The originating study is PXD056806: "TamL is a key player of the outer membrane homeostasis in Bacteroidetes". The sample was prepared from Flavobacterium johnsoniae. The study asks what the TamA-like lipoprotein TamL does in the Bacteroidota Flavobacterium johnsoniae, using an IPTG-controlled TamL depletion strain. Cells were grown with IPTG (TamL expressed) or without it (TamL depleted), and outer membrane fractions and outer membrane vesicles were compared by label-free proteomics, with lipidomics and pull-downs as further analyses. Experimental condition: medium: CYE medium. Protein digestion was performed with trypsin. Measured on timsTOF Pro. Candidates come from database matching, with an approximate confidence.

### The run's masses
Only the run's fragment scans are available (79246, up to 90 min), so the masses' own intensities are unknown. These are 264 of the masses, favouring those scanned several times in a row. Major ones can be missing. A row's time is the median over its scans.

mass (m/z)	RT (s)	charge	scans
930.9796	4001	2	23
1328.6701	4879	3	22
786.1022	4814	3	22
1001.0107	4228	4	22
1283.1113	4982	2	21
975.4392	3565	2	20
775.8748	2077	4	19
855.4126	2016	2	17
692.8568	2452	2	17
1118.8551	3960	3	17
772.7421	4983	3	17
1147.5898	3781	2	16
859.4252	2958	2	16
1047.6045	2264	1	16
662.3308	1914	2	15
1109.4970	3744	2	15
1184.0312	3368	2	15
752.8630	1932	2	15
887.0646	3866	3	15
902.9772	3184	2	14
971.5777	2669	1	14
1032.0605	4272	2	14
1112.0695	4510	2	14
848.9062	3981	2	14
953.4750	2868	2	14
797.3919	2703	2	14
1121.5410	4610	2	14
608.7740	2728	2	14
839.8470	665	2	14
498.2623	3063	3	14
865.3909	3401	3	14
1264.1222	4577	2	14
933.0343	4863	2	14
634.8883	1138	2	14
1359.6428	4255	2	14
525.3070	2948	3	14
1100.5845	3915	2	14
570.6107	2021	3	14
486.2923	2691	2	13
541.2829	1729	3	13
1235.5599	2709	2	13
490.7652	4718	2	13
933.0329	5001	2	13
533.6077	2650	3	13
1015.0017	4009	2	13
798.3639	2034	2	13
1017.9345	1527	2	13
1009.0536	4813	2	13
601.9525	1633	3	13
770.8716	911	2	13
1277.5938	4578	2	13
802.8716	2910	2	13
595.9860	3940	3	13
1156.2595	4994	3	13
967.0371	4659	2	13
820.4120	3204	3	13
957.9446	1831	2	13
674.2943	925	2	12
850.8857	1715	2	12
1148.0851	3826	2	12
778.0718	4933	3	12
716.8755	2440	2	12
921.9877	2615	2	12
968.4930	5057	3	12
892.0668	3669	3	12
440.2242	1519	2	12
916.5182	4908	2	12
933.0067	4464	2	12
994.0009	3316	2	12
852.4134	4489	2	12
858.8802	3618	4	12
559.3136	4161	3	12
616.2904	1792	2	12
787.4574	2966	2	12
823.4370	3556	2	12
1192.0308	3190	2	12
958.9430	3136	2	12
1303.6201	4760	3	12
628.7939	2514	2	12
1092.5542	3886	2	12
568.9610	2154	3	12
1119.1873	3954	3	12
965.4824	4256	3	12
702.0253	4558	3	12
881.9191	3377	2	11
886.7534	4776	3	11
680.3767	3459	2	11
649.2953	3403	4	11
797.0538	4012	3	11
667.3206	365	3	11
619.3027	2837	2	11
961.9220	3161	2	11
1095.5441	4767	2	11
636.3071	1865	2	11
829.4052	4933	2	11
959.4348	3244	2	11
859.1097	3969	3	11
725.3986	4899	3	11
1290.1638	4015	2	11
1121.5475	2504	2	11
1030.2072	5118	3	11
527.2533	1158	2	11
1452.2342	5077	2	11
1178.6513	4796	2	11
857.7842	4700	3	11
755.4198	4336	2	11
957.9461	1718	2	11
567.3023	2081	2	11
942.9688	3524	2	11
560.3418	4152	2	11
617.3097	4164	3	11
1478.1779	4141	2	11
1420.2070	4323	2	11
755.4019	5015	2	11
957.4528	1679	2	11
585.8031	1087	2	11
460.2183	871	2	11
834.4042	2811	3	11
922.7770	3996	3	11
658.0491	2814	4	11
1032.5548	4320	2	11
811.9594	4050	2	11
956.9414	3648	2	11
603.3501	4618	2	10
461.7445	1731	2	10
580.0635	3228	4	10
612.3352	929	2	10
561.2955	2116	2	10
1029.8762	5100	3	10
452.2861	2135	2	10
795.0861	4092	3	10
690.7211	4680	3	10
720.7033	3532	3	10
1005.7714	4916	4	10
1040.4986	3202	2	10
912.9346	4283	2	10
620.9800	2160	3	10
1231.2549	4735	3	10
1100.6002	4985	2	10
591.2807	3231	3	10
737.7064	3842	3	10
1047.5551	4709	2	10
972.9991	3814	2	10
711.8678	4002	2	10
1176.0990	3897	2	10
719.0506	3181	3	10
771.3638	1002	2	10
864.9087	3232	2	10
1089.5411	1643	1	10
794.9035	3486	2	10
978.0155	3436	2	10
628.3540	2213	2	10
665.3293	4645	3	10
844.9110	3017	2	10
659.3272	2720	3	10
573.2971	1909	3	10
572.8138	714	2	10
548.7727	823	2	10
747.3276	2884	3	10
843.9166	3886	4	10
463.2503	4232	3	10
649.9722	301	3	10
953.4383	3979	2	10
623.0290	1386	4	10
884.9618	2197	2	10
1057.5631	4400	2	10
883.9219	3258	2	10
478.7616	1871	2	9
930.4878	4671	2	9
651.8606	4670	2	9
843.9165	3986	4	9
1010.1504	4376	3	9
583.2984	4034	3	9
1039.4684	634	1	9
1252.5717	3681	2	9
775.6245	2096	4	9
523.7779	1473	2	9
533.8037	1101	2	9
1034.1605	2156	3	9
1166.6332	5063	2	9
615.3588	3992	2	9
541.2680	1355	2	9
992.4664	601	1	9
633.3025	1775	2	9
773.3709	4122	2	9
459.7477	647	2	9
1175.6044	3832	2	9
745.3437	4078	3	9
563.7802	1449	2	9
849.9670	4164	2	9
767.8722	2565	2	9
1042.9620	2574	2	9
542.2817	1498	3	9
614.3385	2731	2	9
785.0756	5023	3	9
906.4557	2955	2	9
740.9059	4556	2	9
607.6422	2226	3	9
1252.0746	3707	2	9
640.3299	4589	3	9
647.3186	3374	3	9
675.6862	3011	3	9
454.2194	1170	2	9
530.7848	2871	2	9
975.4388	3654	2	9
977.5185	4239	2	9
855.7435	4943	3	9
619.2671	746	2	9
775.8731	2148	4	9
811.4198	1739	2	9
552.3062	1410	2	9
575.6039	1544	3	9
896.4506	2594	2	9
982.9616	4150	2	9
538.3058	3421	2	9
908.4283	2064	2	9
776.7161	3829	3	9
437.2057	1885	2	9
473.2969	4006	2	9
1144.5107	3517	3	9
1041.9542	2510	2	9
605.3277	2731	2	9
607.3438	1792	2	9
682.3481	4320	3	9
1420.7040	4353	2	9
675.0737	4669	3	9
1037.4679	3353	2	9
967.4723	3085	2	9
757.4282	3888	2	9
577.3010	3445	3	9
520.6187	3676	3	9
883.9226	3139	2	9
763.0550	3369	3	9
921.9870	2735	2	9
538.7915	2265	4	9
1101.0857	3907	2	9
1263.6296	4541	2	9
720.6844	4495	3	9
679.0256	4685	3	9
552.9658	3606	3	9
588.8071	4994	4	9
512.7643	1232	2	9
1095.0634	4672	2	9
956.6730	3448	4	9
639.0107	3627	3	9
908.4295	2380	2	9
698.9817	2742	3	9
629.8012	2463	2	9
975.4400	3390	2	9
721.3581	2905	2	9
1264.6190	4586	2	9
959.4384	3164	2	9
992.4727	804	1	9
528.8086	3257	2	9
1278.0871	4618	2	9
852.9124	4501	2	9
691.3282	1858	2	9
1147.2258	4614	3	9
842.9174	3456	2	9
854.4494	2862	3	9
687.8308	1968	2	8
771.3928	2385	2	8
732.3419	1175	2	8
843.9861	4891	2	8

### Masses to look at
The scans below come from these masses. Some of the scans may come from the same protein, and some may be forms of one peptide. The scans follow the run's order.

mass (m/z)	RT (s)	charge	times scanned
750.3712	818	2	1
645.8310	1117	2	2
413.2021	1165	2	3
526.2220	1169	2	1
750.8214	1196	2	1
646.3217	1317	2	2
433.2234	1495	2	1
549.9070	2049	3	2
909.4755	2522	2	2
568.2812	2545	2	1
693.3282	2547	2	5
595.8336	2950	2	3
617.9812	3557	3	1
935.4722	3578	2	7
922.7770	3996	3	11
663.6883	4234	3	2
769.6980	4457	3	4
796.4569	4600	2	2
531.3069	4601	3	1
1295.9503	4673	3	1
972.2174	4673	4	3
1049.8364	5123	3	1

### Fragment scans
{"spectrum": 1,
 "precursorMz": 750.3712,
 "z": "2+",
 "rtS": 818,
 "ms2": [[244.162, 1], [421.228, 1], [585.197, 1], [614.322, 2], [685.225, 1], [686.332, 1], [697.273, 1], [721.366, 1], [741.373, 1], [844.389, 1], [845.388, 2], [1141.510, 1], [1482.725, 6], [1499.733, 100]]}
ID: KETPSLDDAGNQPK (moderate, 80%)
Explained peaks:
| m/z | ion |
|---|---|
| 244.162 | y2+ |
| 614.322 | y6+ |
| 686.332 | y13++ |
| 741.373 | p-H2O++ |
| 844.389 | y8+ |
| 1499.733 | p+ |

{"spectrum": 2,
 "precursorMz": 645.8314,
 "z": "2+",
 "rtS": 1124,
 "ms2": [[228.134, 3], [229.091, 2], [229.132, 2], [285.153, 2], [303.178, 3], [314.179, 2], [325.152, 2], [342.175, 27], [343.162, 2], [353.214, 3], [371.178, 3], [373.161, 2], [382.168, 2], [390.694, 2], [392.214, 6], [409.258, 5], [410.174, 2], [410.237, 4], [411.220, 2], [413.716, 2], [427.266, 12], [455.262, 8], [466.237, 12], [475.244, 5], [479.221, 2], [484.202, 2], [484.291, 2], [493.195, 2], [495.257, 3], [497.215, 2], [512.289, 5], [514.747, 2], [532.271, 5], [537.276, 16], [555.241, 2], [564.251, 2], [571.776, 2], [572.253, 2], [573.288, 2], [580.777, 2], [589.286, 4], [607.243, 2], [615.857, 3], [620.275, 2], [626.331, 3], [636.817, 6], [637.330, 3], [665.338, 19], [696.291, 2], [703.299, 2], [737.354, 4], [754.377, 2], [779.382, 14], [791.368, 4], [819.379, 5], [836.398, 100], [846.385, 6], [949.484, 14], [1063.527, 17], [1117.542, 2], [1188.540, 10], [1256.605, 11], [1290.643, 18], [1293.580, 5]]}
ID: LNNIGNQAYQR (very strong, 99%)
Explained peaks:
| m/z | ion |
|---|---|
| 228.134 | b2+ |
| 229.091 | NN internal |
| 303.178 | y2+ |
| 314.179 | a3+ |
| 325.152 | b3-NH3+ |
| 342.175 | b3+ |
| 427.266 | a4+ |
| 455.262 | b4+ |
| 466.237 | y3+ |
| 475.244 | y8++ |
| 484.291 | a5+ |
| 495.257 | b5-NH3+ |
| 512.289 | b5+ |
| 532.271 | y9++ |
| 537.276 | y4+ |
| 580.777 | y10-NH3++ |
| 589.286 | y10++ |
| 626.331 | b6+ |
| 636.817 | p-H2O++ |
| 637.330 | p-NH3++ |
| 665.338 | y5+ |
| 737.354 | b7-NH3+ |
| 754.377 | b7+ |
| 779.382 | y6+ |
| 819.379 | y7-NH3+ |
| 836.398 | y7+ |
| 949.484 | y8+ |
| 1063.527 | y9+ |

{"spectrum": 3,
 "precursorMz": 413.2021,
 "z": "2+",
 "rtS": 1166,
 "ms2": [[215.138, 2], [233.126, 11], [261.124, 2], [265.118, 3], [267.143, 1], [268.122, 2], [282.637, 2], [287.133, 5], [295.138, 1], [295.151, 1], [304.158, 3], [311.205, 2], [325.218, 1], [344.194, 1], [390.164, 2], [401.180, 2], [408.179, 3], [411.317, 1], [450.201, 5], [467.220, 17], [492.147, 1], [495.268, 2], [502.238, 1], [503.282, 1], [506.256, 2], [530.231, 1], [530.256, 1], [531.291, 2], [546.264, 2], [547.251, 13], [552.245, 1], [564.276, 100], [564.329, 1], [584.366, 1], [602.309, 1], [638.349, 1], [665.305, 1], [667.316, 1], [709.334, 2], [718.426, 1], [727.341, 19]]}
ID: no confident match

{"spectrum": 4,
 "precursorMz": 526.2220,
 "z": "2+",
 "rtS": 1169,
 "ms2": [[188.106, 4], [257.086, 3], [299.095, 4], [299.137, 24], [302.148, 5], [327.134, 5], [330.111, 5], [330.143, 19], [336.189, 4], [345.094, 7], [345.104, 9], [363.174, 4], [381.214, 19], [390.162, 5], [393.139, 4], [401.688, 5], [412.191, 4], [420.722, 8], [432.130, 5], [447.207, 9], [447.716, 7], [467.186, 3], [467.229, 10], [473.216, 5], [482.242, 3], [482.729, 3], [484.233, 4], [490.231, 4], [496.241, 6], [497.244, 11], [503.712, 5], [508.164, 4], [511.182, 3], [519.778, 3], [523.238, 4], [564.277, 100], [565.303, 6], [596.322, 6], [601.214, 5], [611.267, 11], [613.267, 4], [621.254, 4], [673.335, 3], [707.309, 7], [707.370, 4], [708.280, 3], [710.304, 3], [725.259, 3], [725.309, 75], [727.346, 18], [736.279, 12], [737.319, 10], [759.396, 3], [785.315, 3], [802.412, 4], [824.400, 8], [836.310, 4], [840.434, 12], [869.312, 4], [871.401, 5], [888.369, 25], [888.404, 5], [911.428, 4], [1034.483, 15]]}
ID: YYNDDFSK (very strong, 99%)
Explained peaks:
| m/z | ion |
|---|---|
| 299.137 | a2+ |
| 327.134 | b2+ |
| 345.104 | NDD internal |
| 381.214 | y3+ |
| 393.139 | YND internal |
| 496.241 | y4+ |
| 508.164 | YNDD internal |
| 611.267 | y5+ |
| 708.280 | y6-NH3+ |
| 725.309 | y6+ |
| 888.369 | y7+ |

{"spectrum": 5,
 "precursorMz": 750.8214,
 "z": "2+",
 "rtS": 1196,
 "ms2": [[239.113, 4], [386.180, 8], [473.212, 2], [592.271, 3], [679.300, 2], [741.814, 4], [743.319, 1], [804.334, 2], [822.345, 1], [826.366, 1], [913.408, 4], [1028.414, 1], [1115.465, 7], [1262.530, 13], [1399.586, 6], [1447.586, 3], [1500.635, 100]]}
ID: THFSDSFSSSENR (very strong, 99%)
Explained peaks:
| m/z | ion |
|---|---|
| 239.113 | b2+ |
| 386.180 | b3+ |
| 473.212 | b4+ |
| 592.271 | y5+ |
| 679.300 | y6+ |
| 741.814 | p-H2O++ |
| 804.334 | b7-H2O+ |
| 822.345 | b7+ |
| 826.366 | y7+ |
| 913.408 | y8+ |
| 1028.414 | y9+ |
| 1115.465 | y10+ |
| 1262.530 | y11+ |
| 1399.586 | y12+ |
| 1500.635 | p+ |

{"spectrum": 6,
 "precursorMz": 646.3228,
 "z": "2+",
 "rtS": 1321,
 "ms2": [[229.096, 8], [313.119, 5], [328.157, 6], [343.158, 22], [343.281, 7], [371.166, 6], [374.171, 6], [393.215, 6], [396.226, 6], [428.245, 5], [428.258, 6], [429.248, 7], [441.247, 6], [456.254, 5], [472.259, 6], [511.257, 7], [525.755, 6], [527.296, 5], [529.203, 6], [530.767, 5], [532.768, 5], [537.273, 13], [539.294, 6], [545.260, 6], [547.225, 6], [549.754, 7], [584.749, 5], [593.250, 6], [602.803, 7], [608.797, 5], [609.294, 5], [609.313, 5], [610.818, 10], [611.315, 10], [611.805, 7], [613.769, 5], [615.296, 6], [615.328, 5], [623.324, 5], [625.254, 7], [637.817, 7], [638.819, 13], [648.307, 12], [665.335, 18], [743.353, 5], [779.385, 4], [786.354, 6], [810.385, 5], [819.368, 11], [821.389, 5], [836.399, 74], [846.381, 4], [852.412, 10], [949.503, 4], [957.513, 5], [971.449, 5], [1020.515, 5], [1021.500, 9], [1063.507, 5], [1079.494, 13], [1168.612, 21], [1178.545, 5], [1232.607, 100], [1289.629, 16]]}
Against scan 2, the neutral mass is about 0.98 Da heavier. Recurring here: that scan's y4+, y5+, y6+, y7+, y8+ and y9+. Shifted by that mass: that scan's b3+ to 343.158, b4+ to 456.254.
ID: LN[Deamidated]NIGNQAYQR (strong, 85%); LNN[Deamidated]IGNQAYQR (very weak, 10%)
Explained peaks for the leading candidate:
| m/z | ion |
|---|---|
| 343.158 | b3+ |
| 371.166 | GNQA internal |
| 456.254 | b4+ |
| 537.273 | y4+ |
| 609.294 | b6-H2O+ |
| 637.817 | p-NH3++ |
| 648.307 | y5-NH3+ |
| 665.335 | y5+ |
| 779.385 | y6+ |
| 819.368 | y7-NH3+ |
| 836.399 | y7+ |
| 949.503 | y8+ |
| 971.449 | b9-H2O+ |
| 1063.507 | y9+ |
| 1178.545 | y10+ |

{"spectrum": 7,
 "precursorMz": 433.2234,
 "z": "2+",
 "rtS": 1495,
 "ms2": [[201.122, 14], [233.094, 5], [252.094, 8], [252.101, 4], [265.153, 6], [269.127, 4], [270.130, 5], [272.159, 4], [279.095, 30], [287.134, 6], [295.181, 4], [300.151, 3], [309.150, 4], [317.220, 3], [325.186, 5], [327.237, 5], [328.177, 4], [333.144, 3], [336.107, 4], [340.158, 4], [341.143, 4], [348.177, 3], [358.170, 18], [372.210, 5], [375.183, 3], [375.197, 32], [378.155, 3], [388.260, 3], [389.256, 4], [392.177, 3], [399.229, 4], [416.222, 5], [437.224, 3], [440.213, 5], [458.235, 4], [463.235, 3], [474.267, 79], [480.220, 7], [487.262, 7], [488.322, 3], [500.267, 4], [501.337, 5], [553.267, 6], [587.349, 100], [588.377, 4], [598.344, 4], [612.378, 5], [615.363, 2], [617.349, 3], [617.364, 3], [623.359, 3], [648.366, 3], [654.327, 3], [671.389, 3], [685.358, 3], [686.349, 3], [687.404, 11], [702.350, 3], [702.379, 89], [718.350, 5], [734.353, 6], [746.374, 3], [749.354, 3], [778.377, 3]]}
ID: YDIVAER (strong, 95%)
Explained peaks:
| m/z | ion |
|---|---|
| 279.095 | b2+ |
| 287.134 | y2-NH3+ |
| 358.170 | y3-NH3+ |
| 375.197 | y3+ |
| 392.177 | b3+ |
| 474.267 | y4+ |
| 587.349 | y5+ |
| 685.358 | y6-NH3+ |
| 702.379 | y6+ |

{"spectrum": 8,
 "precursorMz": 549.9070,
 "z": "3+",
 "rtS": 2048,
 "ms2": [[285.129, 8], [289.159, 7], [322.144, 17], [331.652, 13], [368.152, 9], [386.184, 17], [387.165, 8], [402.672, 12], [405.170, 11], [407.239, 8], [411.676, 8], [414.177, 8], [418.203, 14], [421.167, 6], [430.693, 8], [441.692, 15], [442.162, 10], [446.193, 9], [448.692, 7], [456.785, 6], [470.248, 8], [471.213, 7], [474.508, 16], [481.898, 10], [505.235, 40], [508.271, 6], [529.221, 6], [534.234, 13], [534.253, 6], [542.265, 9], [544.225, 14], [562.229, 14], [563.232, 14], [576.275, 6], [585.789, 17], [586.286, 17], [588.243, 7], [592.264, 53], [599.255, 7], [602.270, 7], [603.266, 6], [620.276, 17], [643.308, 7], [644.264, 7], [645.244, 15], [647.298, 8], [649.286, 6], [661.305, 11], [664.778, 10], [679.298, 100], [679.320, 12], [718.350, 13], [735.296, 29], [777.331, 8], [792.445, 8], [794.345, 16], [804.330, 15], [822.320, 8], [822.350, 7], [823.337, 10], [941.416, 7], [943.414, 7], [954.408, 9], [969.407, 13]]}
Relative to scan 5, the neutral mass is about 147.07 Da heavier. The peaks in common include that scan's y5+ and y6+. Shifted by that mass: that scan's b2+ to 386.184 (b3+ here), b4+ to 620.276 (b5+ here), b7+ to 969.407 (b8+ here).
ID: FTHFSDSFSSSENR (very strong, 99%)
Explained peaks:
| m/z | ion |
|---|---|
| 289.159 | y2+ |
| 368.152 | b6++ |
| 386.184 | b3+ |
| 402.672 | b7-H2O++ |
| 405.170 | y7-NH3++ |
| 411.676 | b7++ |
| 418.203 | y3+ |
| 448.692 | y8-NH3++ |
| 505.235 | y4+ |
| 544.225 | p-NH3+++ |
| 563.232 | b10-H2O++ |
| 592.264 | y5+ |
| 602.270 | b5-H2O+ |
| 620.276 | b5+ |
| 679.298 | y6+ |
| 735.296 | b6+ |
| 794.345 | a7+ |
| 804.330 | b7-H2O+ |
| 822.350 | b7+ |
| 941.416 | a8+ |
| 969.407 | b8+ |

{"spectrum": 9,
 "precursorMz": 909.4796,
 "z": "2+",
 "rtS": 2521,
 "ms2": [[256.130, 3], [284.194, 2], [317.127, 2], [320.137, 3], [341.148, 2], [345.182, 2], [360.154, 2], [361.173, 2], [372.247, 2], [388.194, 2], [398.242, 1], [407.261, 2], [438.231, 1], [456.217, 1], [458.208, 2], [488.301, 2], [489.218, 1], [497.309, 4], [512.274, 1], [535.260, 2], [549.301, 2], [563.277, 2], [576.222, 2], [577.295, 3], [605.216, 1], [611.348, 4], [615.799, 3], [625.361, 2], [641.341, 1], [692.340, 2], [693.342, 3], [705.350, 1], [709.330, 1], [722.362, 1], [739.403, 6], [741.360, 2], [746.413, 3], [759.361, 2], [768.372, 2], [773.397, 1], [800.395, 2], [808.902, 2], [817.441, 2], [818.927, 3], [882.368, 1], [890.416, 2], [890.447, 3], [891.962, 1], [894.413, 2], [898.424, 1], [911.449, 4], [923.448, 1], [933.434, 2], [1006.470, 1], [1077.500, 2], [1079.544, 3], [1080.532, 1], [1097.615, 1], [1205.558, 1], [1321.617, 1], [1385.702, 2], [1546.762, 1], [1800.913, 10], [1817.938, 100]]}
ID: LAVNVNQPNFSTEEKK (strong, 90%)
Explained peaks:
| m/z | ion |
|---|---|
| 284.194 | b3+ |
| 398.242 | b4+ |
| 497.309 | b5+ |
| 611.348 | b6+ |
| 739.403 | b7+ |
| 759.361 | y13-NH3++ |
| 808.902 | y14-NH3++ |
| 1079.544 | y9+ |
| 1080.532 | b10-NH3+ |
| 1321.617 | y11+ |
| 1817.938 | p+ |

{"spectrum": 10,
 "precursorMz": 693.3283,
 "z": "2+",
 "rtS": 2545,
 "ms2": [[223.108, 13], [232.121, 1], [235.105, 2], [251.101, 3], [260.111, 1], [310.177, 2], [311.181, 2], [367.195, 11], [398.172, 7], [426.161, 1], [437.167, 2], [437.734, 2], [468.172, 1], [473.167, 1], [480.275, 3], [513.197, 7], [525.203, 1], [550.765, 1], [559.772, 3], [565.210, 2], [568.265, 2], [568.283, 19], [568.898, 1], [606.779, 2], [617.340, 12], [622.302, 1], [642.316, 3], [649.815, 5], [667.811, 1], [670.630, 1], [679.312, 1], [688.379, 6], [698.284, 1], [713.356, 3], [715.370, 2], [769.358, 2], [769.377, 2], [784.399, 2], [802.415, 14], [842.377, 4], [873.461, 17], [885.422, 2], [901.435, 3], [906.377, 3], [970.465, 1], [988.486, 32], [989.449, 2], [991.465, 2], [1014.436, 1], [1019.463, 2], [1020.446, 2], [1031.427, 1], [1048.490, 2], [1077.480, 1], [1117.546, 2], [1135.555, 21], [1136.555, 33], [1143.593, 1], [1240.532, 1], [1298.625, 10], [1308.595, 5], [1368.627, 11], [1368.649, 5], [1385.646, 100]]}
ID: SYFDANAHLGYK (very strong, 99%)
Explained peaks:
| m/z | ion |
|---|---|
| 223.108 | a2+ |
| 251.101 | b2+ |
| 310.177 | y2+ |
| 367.195 | y3+ |
| 398.172 | b3+ |
| 480.275 | y4+ |
| 513.197 | b4+ |
| 559.772 | y10-NH3++ |
| 568.283 | y10++ |
| 617.340 | y5+ |
| 649.815 | y11++ |
| 688.379 | y6+ |
| 698.284 | b6+ |
| 802.415 | y7+ |
| 873.461 | y8+ |
| 906.377 | b8+ |
| 970.465 | y9-H2O+ |
| 988.486 | y9+ |
| 991.465 | a9+ |
| 1019.463 | b9+ |
| 1117.546 | y10-H2O+ |
| 1135.555 | y10+ |
| 1298.625 | y11+ |
| 1385.646 | p+ |

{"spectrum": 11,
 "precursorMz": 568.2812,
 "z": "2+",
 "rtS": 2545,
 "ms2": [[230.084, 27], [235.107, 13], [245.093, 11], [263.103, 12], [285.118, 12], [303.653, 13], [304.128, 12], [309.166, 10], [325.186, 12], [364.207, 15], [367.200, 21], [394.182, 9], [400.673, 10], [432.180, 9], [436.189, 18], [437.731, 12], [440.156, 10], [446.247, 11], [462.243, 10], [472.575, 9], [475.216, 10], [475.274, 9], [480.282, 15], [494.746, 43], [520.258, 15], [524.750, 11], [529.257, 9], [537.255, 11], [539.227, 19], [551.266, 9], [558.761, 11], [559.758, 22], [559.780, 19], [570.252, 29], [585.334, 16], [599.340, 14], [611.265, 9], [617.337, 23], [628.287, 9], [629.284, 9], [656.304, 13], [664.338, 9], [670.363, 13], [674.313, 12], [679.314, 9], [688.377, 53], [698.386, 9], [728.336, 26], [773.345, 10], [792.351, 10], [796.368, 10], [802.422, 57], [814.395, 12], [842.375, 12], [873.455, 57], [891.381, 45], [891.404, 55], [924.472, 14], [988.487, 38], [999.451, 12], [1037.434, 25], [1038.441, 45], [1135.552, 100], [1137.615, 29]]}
Compared with scan 10, the neutral mass is about 250.09 Da lighter. Recurring here: that scan's y3+, y4+, y5+, y6+, y7+, y8+ and y9+. Shifted by that mass: that scan's b4+ to 263.103 (b2+ here).
ID: FDANAHLGYK (very strong, 99%)
Explained peaks:
| m/z | ion |
|---|---|
| 235.107 | a2+ |
| 245.093 | b2-H2O+ |
| 263.103 | b2+ |
| 367.200 | y3+ |
| 394.182 | ANAH internal |
| 480.282 | y4+ |
| 494.746 | y9++ |
| 617.337 | y5+ |
| 688.377 | y6+ |
| 802.422 | y7+ |
| 873.455 | y8+ |
| 988.487 | y9+ |
| 1135.552 | p+ |

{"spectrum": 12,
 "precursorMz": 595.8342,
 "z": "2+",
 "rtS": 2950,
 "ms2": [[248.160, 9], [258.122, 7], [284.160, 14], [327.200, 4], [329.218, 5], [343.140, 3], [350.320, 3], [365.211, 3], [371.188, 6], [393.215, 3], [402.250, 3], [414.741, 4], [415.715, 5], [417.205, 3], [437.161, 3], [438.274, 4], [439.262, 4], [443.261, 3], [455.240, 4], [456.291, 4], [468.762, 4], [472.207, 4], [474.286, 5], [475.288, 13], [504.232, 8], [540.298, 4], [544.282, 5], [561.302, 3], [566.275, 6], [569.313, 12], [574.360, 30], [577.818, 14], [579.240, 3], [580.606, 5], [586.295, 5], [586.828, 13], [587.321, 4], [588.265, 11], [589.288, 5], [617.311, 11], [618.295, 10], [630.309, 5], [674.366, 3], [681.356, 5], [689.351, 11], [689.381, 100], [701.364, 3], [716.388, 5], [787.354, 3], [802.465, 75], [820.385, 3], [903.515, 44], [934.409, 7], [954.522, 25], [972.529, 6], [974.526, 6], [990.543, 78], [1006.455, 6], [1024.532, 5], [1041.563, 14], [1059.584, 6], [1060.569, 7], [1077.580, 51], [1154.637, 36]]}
ID: LSSTLDVNITK (very strong, 99%)
Explained peaks:
| m/z | ion |
|---|---|
| 248.160 | y2+ |
| 327.200 | VNI internal |
| 371.188 | b4-H2O+ |
| 443.261 | y8-H2O++ |
| 475.288 | y4+ |
| 574.360 | y5+ |
| 586.828 | p-H2O++ |
| 587.321 | p-NH3++ |
| 617.311 | b6+ |
| 689.381 | y6+ |
| 716.388 | b7+ |
| 802.465 | y7+ |
| 903.515 | y8+ |
| 972.529 | y9-H2O+ |
| 990.543 | y9+ |
| 1077.580 | y10+ |

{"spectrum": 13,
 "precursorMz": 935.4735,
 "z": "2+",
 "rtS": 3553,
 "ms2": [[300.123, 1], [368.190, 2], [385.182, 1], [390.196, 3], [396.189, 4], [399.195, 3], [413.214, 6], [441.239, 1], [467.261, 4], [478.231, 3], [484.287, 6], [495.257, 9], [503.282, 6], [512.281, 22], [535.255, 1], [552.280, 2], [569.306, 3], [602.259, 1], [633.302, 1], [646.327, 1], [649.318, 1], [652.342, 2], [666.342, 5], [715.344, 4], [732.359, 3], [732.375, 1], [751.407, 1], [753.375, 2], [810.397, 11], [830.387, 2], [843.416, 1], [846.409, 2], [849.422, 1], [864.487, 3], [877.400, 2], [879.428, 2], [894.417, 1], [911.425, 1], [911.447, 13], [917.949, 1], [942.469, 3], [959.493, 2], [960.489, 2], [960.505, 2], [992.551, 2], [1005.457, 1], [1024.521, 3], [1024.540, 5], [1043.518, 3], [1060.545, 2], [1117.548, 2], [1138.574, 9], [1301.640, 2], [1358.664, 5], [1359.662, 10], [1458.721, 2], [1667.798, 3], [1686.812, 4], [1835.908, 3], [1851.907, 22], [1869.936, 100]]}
ID: LANNVGYNLTGSYLNEK (very strong, 99%)
Explained peaks:
| m/z | ion |
|---|---|
| 385.182 | NNVG internal |
| 390.196 | y3+ |
| 396.189 | b4-NH3+ |
| 399.195 | ANNV internal |
| 413.214 | b4+ |
| 478.231 | SYLN internal |
| 484.287 | a5+ |
| 495.257 | b5-NH3+ |
| 503.282 | y4+ |
| 512.281 | b5+ |
| 552.280 | b6-NH3+ |
| 569.306 | b6+ |
| 649.318 | y5-NH3+ |
| 666.342 | y5+ |
| 715.344 | b7-NH3+ |
| 732.375 | b7+ |
| 753.375 | y6+ |
| 810.397 | y7+ |
| 843.416 | y15++ |
| 846.409 | b8+ |
| 894.417 | y8-NH3+ |
| 911.447 | y8+ |
| 942.469 | b9-NH3+ |
| 959.493 | b9+ |
| 1024.540 | y9+ |
| 1043.518 | b10-NH3+ |
| 1060.545 | b10+ |
| 1117.548 | b11+ |
| 1138.574 | y10+ |
| 1301.640 | y11+ |
| 1358.664 | y12+ |
| 1667.798 | y15-H2O+ |
| 1869.936 | p+ |
Probably co-isolated: SNHVTIVLGAINNTQSNS/2 at m/z 934.97, with b6+ 652.342, b7+ 751.407, b8+ 864.487, y8+ 877.400, b10+ 992.551, y10+ 1005.457

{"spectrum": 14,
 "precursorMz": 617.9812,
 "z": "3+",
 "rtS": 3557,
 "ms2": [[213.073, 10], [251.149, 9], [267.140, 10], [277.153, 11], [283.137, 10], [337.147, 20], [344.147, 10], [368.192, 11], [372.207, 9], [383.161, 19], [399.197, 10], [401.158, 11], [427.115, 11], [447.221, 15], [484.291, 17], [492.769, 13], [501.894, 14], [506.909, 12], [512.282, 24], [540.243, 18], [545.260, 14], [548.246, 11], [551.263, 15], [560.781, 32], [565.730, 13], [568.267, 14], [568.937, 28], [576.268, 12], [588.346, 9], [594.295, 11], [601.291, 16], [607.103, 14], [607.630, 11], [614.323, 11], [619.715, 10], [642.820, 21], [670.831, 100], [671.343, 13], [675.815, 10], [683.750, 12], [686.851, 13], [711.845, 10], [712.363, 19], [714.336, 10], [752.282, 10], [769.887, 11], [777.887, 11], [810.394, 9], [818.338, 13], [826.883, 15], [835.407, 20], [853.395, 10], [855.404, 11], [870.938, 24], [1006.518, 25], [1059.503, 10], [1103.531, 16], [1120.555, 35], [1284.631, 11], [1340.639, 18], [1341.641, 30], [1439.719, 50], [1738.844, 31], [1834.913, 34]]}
ID: LANNVGYNLT[Dehydrated]GSYLNEK (very weak, 30%)
Explained peaks:
| m/z | ion |
|---|---|
| 368.192 | y6-H2O++ |
| 399.197 | ANNV internal |
| 447.221 | y8++ |
| 512.282 | b5+ |
| 560.781 | y10++ |
| 670.831 | y12++ |
| 711.845 | y13-NH3++ |
| 810.394 | y7+ |
| 1006.518 | y9+ |
| 1103.531 | y10-NH3+ |
| 1120.555 | y10+ |
| 1340.639 | y12+ |
| 1439.719 | y13+ |
| 1738.844 | y16+ |

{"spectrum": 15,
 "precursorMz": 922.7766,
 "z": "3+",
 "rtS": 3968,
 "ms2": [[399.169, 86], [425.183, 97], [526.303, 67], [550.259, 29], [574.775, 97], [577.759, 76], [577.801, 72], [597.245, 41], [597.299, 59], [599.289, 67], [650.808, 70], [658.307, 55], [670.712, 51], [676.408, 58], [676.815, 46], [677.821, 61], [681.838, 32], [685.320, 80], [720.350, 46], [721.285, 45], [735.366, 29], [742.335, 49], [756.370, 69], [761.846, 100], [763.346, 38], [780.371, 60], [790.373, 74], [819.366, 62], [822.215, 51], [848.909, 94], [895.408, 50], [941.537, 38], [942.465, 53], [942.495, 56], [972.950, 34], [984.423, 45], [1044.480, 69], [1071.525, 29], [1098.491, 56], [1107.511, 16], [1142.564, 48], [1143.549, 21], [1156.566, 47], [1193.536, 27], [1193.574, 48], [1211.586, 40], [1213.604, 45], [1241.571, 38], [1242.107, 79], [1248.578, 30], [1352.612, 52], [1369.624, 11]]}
ID: GINPNHSYNTISVGGNAEFNEGIFSK (strong, 90%)
Explained peaks:
| m/z | ion |
|---|---|
| 597.299 | b11-H2O++ |
| 676.815 | y13-NH3++ |
| 685.320 | y13++ |
| 720.350 | b7+ |
| 756.370 | b15++ |
| 848.909 | b17++ |
| 942.465 | y18++ |
| 1098.491 | b10+ |
| 1193.574 | b23++ |
| 1211.586 | b11+ |
| 1241.571 | y23++ |
| 1352.612 | y13-NH3+ |
| 1369.624 | y13+ |

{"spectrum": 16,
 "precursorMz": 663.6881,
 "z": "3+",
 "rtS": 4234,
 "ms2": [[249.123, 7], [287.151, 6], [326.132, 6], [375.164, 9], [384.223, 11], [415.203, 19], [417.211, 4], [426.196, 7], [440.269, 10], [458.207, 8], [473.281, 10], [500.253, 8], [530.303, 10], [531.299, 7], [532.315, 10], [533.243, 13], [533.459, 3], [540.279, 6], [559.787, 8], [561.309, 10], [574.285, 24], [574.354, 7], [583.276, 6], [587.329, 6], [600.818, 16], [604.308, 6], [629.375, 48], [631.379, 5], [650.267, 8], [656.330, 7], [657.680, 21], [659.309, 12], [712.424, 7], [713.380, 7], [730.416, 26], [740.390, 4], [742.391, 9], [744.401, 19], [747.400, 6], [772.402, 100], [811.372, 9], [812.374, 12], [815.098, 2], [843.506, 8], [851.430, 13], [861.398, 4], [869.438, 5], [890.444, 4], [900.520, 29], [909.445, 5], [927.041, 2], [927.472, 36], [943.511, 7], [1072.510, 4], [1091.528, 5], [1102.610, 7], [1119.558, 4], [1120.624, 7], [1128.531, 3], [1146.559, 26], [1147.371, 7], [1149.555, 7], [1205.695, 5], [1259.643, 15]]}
ID: EFRPLEPGYGLTVGNALR (very strong, 99%)
Explained peaks:
| m/z | ion |
|---|---|
| 249.123 | a2+ |
| 375.164 | PGYG internal |
| 415.203 | b3-H2O+ |
| 473.281 | y4+ |
| 530.303 | y5+ |
| 600.818 | y12-NH3++ |
| 629.375 | y6+ |
| 657.680 | p-H2O+++ |
| 713.380 | y7-NH3+ |
| 730.416 | y7+ |
| 744.401 | a6+ |
| 772.402 | b6+ |
| 843.506 | y8+ |
| 851.430 | b16++ |
| 869.438 | b7+ |
| 900.520 | y9+ |
| 909.445 | b8-NH3+ |
| 1072.510 | b9-NH3+ |
| 1102.610 | y11-H2O+ |
| 1120.624 | y11+ |
| 1128.531 | b10-H2O+ |
| 1146.559 | b10+ |
| 1259.643 | b11+ |

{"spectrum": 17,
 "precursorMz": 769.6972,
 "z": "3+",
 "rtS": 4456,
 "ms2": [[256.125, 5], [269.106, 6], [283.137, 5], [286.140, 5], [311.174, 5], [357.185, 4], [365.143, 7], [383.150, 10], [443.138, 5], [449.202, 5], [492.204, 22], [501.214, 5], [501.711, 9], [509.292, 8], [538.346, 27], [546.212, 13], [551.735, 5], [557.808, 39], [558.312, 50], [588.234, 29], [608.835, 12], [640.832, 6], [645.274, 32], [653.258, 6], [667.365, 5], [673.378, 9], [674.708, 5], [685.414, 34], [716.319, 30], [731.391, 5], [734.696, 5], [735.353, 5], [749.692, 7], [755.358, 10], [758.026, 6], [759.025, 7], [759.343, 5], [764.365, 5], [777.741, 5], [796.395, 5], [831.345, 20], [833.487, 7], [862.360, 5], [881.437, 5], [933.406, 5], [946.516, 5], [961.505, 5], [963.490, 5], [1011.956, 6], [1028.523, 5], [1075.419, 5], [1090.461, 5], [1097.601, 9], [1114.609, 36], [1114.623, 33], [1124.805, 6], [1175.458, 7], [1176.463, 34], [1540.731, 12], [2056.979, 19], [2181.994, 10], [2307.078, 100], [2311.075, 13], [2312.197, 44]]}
ID: HNMYVADC[Carbamidomethyl]TTPANFFHLLR (very strong, 98%)
Explained peaks:
| m/z | ion |
|---|---|
| 283.137 | PAN internal |
| 286.140 | VAD internal |
| 365.143 | b3-H2O+ |
| 383.150 | b3+ |
| 449.202 | YVAD internal |
| 509.292 | y8++ |
| 538.346 | y4+ |
| 546.212 | b4+ |
| 557.808 | y9++ |
| 558.312 | y9++ 13C |
| 588.234 | b10-H2O++ |
| 645.274 | b5+ |
| 685.414 | y5+ |
| 716.319 | b6+ |
| 796.395 | y13++ |
| 831.345 | b7+ |
| 881.437 | y15++ |
| 946.516 | y7+ |
| 1097.601 | y9-NH3+ |
| 1114.609 | y9+ |
| 1175.458 | b10-H2O+ |
| 1176.463 | b10-NH3+ |
| 2307.078 | p+ |

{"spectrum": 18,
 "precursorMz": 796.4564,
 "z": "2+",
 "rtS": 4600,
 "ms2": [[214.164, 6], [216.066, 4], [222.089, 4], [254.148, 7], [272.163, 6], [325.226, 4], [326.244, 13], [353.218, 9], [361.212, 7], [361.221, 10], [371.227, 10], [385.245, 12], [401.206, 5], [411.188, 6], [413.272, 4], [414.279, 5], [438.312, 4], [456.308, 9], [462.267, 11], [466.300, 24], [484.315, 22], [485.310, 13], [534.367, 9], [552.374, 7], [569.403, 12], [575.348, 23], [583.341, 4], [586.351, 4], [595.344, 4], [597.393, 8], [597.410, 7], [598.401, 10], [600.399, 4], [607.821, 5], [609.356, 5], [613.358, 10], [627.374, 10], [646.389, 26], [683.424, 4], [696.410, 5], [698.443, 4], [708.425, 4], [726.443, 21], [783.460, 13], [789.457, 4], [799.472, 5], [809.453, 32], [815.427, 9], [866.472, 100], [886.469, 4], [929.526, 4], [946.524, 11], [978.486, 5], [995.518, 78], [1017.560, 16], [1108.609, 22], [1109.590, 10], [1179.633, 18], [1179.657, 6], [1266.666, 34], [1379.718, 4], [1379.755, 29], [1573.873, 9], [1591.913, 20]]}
ID: VLLSALEGYAITSVR (very strong, 99%)
Explained peaks:
| m/z | ion |
|---|---|
| 254.148 | LSA-H2O internal |
| 272.163 | LSA internal |
| 326.244 | b3+ |
| 361.221 | y3+ |
| 385.245 | LLSA internal |
| 401.206 | SALE internal |
| 413.272 | b4+ |
| 462.267 | y4+ |
| 466.300 | b5-H2O+ |
| 484.315 | b5+ |
| 569.403 | a6+ |
| 575.348 | y5+ |
| 597.393 | b6+ |
| 646.389 | y6+ |
| 698.443 | a7+ |
| 708.425 | b7-H2O+ |
| 726.443 | b7+ |
| 783.460 | b8+ |
| 809.453 | y7+ |
| 866.472 | y8+ |
| 946.524 | b9+ |
| 978.486 | y9-NH3+ |
| 995.518 | y9+ |
| 1017.560 | b10+ |
| 1108.609 | y10+ |
| 1179.633 | y11+ |
| 1266.666 | y12+ |
| 1379.755 | y13+ |
| 1591.913 | p+ |

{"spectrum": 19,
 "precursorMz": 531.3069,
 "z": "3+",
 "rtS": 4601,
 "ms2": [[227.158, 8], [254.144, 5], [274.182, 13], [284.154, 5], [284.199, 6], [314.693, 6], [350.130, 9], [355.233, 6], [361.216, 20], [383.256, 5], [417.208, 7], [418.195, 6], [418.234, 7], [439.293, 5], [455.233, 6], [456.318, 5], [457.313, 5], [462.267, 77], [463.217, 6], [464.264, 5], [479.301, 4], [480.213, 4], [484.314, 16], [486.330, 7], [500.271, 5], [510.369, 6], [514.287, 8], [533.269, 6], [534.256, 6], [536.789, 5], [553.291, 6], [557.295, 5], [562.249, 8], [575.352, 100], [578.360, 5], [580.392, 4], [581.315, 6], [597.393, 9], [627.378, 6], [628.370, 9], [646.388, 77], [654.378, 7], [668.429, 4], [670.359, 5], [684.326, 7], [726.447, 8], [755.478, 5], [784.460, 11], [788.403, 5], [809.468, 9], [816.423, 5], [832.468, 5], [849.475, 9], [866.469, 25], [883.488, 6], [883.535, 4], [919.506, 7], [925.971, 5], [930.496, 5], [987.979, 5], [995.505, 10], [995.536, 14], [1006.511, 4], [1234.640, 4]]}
The same neutral mass as scan 18, in a different charge state and at about the same time. Recurring here: that scan's b6+, b7+, y3+, y4+, y5+, y6+, y8+ and y9+.
ID: VLLSALEGYAITSVR (very strong, 99%)
Explained peaks:
| m/z | ion |
|---|---|
| 274.182 | y2+ |
| 314.693 | y6-H2O++ |
| 361.216 | y3+ |
| 456.318 | a5+ |
| 462.267 | y4+ |
| 463.217 | LEGY internal |
| 484.314 | b5+ |
| 575.352 | y5+ |
| 581.315 | y11-H2O++ |
| 597.393 | b6+ |
| 628.370 | y6-H2O+ |
| 646.388 | y6+ |
| 726.447 | b7+ |
| 866.469 | y8+ |
| 995.505 | y9+ |

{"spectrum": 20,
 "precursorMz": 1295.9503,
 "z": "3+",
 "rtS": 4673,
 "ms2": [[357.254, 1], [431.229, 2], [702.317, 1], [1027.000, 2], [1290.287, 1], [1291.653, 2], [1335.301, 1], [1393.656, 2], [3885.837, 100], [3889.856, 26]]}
ID: VDIMDQAINTNIIVDHVSGSFEHNYAWDNTEPLK (weak, 60%)
Explained peaks:
| m/z | ion |
|---|---|
| 357.254 | y3+ |
| 702.317 | b6+ |
| 1290.287 | p-NH3+++ |
| 3885.837 | p+ |

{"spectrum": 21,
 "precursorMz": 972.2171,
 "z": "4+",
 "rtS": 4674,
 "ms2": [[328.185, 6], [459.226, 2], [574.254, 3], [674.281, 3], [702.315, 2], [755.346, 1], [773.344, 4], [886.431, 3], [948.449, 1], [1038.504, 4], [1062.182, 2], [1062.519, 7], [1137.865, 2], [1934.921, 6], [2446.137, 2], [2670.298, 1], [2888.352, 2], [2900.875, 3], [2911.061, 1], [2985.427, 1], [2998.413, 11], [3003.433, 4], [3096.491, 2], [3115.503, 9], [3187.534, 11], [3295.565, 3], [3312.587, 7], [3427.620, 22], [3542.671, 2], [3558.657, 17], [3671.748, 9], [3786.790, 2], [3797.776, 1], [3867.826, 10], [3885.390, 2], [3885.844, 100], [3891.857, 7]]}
ID: VDIMDQAINTNIIVDHVSGSFEHNYAWDNTEPLK (weak, 60%)
Explained peaks:
| m/z | ion |
|---|---|
| 328.185 | b3+ |
| 459.226 | b4+ |
| 574.254 | b5+ |
| 702.315 | b6+ |
| 755.346 | b7-H2O+ |
| 773.344 | b7+ |
| 886.431 | b8+ |
| 1038.504 | y27+++ |
| 1062.182 | y28+++ |
| 3096.491 | y27-NH3+ |
| 3295.565 | y29-NH3+ |
| 3312.587 | y29+ |
| 3427.620 | y30+ |
| 3558.657 | y31+ |
| 3671.748 | y32+ |
| 3786.790 | y33+ |
| 3885.844 | p+ |

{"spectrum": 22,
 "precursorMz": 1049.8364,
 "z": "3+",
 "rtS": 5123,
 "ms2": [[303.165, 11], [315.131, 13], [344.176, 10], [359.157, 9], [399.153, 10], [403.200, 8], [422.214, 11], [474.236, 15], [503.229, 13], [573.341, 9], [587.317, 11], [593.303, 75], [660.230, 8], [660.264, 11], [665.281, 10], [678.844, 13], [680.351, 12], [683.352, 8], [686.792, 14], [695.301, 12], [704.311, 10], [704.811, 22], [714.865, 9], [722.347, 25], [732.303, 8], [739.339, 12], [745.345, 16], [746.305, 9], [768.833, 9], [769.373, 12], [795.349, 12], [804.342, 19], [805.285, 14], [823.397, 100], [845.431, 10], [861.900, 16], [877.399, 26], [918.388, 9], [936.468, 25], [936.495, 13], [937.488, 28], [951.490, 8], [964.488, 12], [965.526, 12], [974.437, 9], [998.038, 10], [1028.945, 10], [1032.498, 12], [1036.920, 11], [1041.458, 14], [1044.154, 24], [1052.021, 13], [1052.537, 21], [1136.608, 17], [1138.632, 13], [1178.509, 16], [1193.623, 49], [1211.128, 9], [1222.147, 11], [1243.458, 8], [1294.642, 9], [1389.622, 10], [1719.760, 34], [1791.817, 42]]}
ID: VGYDNNTLDWGTAEALAYGSLLTEGFDVR (strong, 90%)
Explained peaks:
| m/z | ion |
|---|---|
| 359.157 | GTAE internal |
| 403.200 | y7-H2O++ |
| 593.303 | y5+ |
| 678.844 | y12++ |
| 722.347 | y6+ |
| 746.305 | b7-H2O+ |
| 823.397 | y7+ |
| 877.399 | b8+ |
| 936.468 | y8+ |
| 1044.154 | p-NH3+++ |
| 1136.608 | y10+ |
| 1178.509 | b10+ |
| 1193.623 | y11+ |
| 1389.622 | b13-H2O+ |
| 1791.817 | b17+ |

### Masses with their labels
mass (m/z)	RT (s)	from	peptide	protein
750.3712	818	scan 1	KETPSLDDAGNQPK (uncertain)	TonB-dependent receptor (A5FHN6), if the peptide is right
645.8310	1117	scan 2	LNNIGNQAYQR	TonB-dependent receptor (A5FHN6)
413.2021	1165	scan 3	unlabelled	-
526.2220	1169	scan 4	YYNDDFSK	oxoglutarate dehydrogenase (succinyl-transferring) (A0A1M6QCM0)
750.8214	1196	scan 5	THFSDSFSSSENR	TonB-dependent receptor (A5FHN6)
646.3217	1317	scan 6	LN[Deamidated]NIGNQAYQR (site uncertain)	TonB-dependent receptor (A5FHN6)
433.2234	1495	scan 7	YDIVAER	oxoglutarate dehydrogenase (succinyl-transferring) (A0A1M6QCM0)
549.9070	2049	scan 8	FTHFSDSFSSSENR	TonB-dependent receptor (A5FHN6)
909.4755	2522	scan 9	LAVNVNQPNFSTEEKK	oxoglutarate dehydrogenase (succinyl-transferring) (A0A1M6QCM0)
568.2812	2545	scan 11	FDANAHLGYK	TonB-dependent receptor (A5FHN6)
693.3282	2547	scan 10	SYFDANAHLGYK	TonB-dependent receptor (A5FHN6)
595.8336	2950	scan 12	LSSTLDVNITK	TonB-dependent receptor (A5FHN6)
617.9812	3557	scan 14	LANNVGYNLT[Dehydrated]GSYLNEK (only a guess)	TonB-dependent receptor (A5FHN6), if the peptide is right
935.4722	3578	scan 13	LANNVGYNLTGSYLNEK	TonB-dependent receptor (A5FHN6)
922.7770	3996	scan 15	GINPNHSYNTISVGGNAEFNEGIFSK	TonB-dependent receptor (A5FHN6)
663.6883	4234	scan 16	EFRPLEPGYGLTVGNALR	rpoA
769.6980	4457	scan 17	HNMYVADC[Carbamidomethyl]TTPANFFHLLR	oxoglutarate dehydrogenase (succinyl-transferring) (A0A1M6QCM0)
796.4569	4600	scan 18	VLLSALEGYAITSVR	rpoA
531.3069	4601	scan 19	VLLSALEGYAITSVR	rpoA
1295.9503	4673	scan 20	VDIMDQAINTNIIVDHVSGSFEHNYAWDNTEPLK (uncertain)	TonB-dependent receptor (A5FHN6), if the peptide is right
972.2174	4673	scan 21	VDIMDQAINTNIIVDHVSGSFEHNYAWDNTEPLK (uncertain)	TonB-dependent receptor (A5FHN6), if the peptide is right
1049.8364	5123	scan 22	VGYDNNTLDWGTAEALAYGSLLTEGFDVR	oxoglutarate dehydrogenase (succinyl-transferring) (A0A1M6QCM0)

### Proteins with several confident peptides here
- Scans 2, 5, 6, 8, 10, 11, 12, 13 and 15: 8 peptides of TonB-dependent receptor (Fjoh_2248, A5FHN6). These scans cover residues 206-231, 236-249, 396-412, 488-498, 532-543 and 554-564 of its 585 residues. Scans 1, 14, 20 and 21 may belong here too.
- Scans 4, 7, 9, 17 and 22: 5 peptides of oxoglutarate dehydrogenase (succinyl-transferring) (SAMN05444388_101694, A0A1M6QCM0). These scans cover residues 174-189, 331-338, 578-606, 738-756 and 819-825 of its 924 residues.
- Scans 16, 18 and 19: 2 peptides of DNA-directed RNA polymerase subunit alpha (rpoA, A0A1J7BX58). These scans cover residues 25-42 and 44-58 of its 330 residues.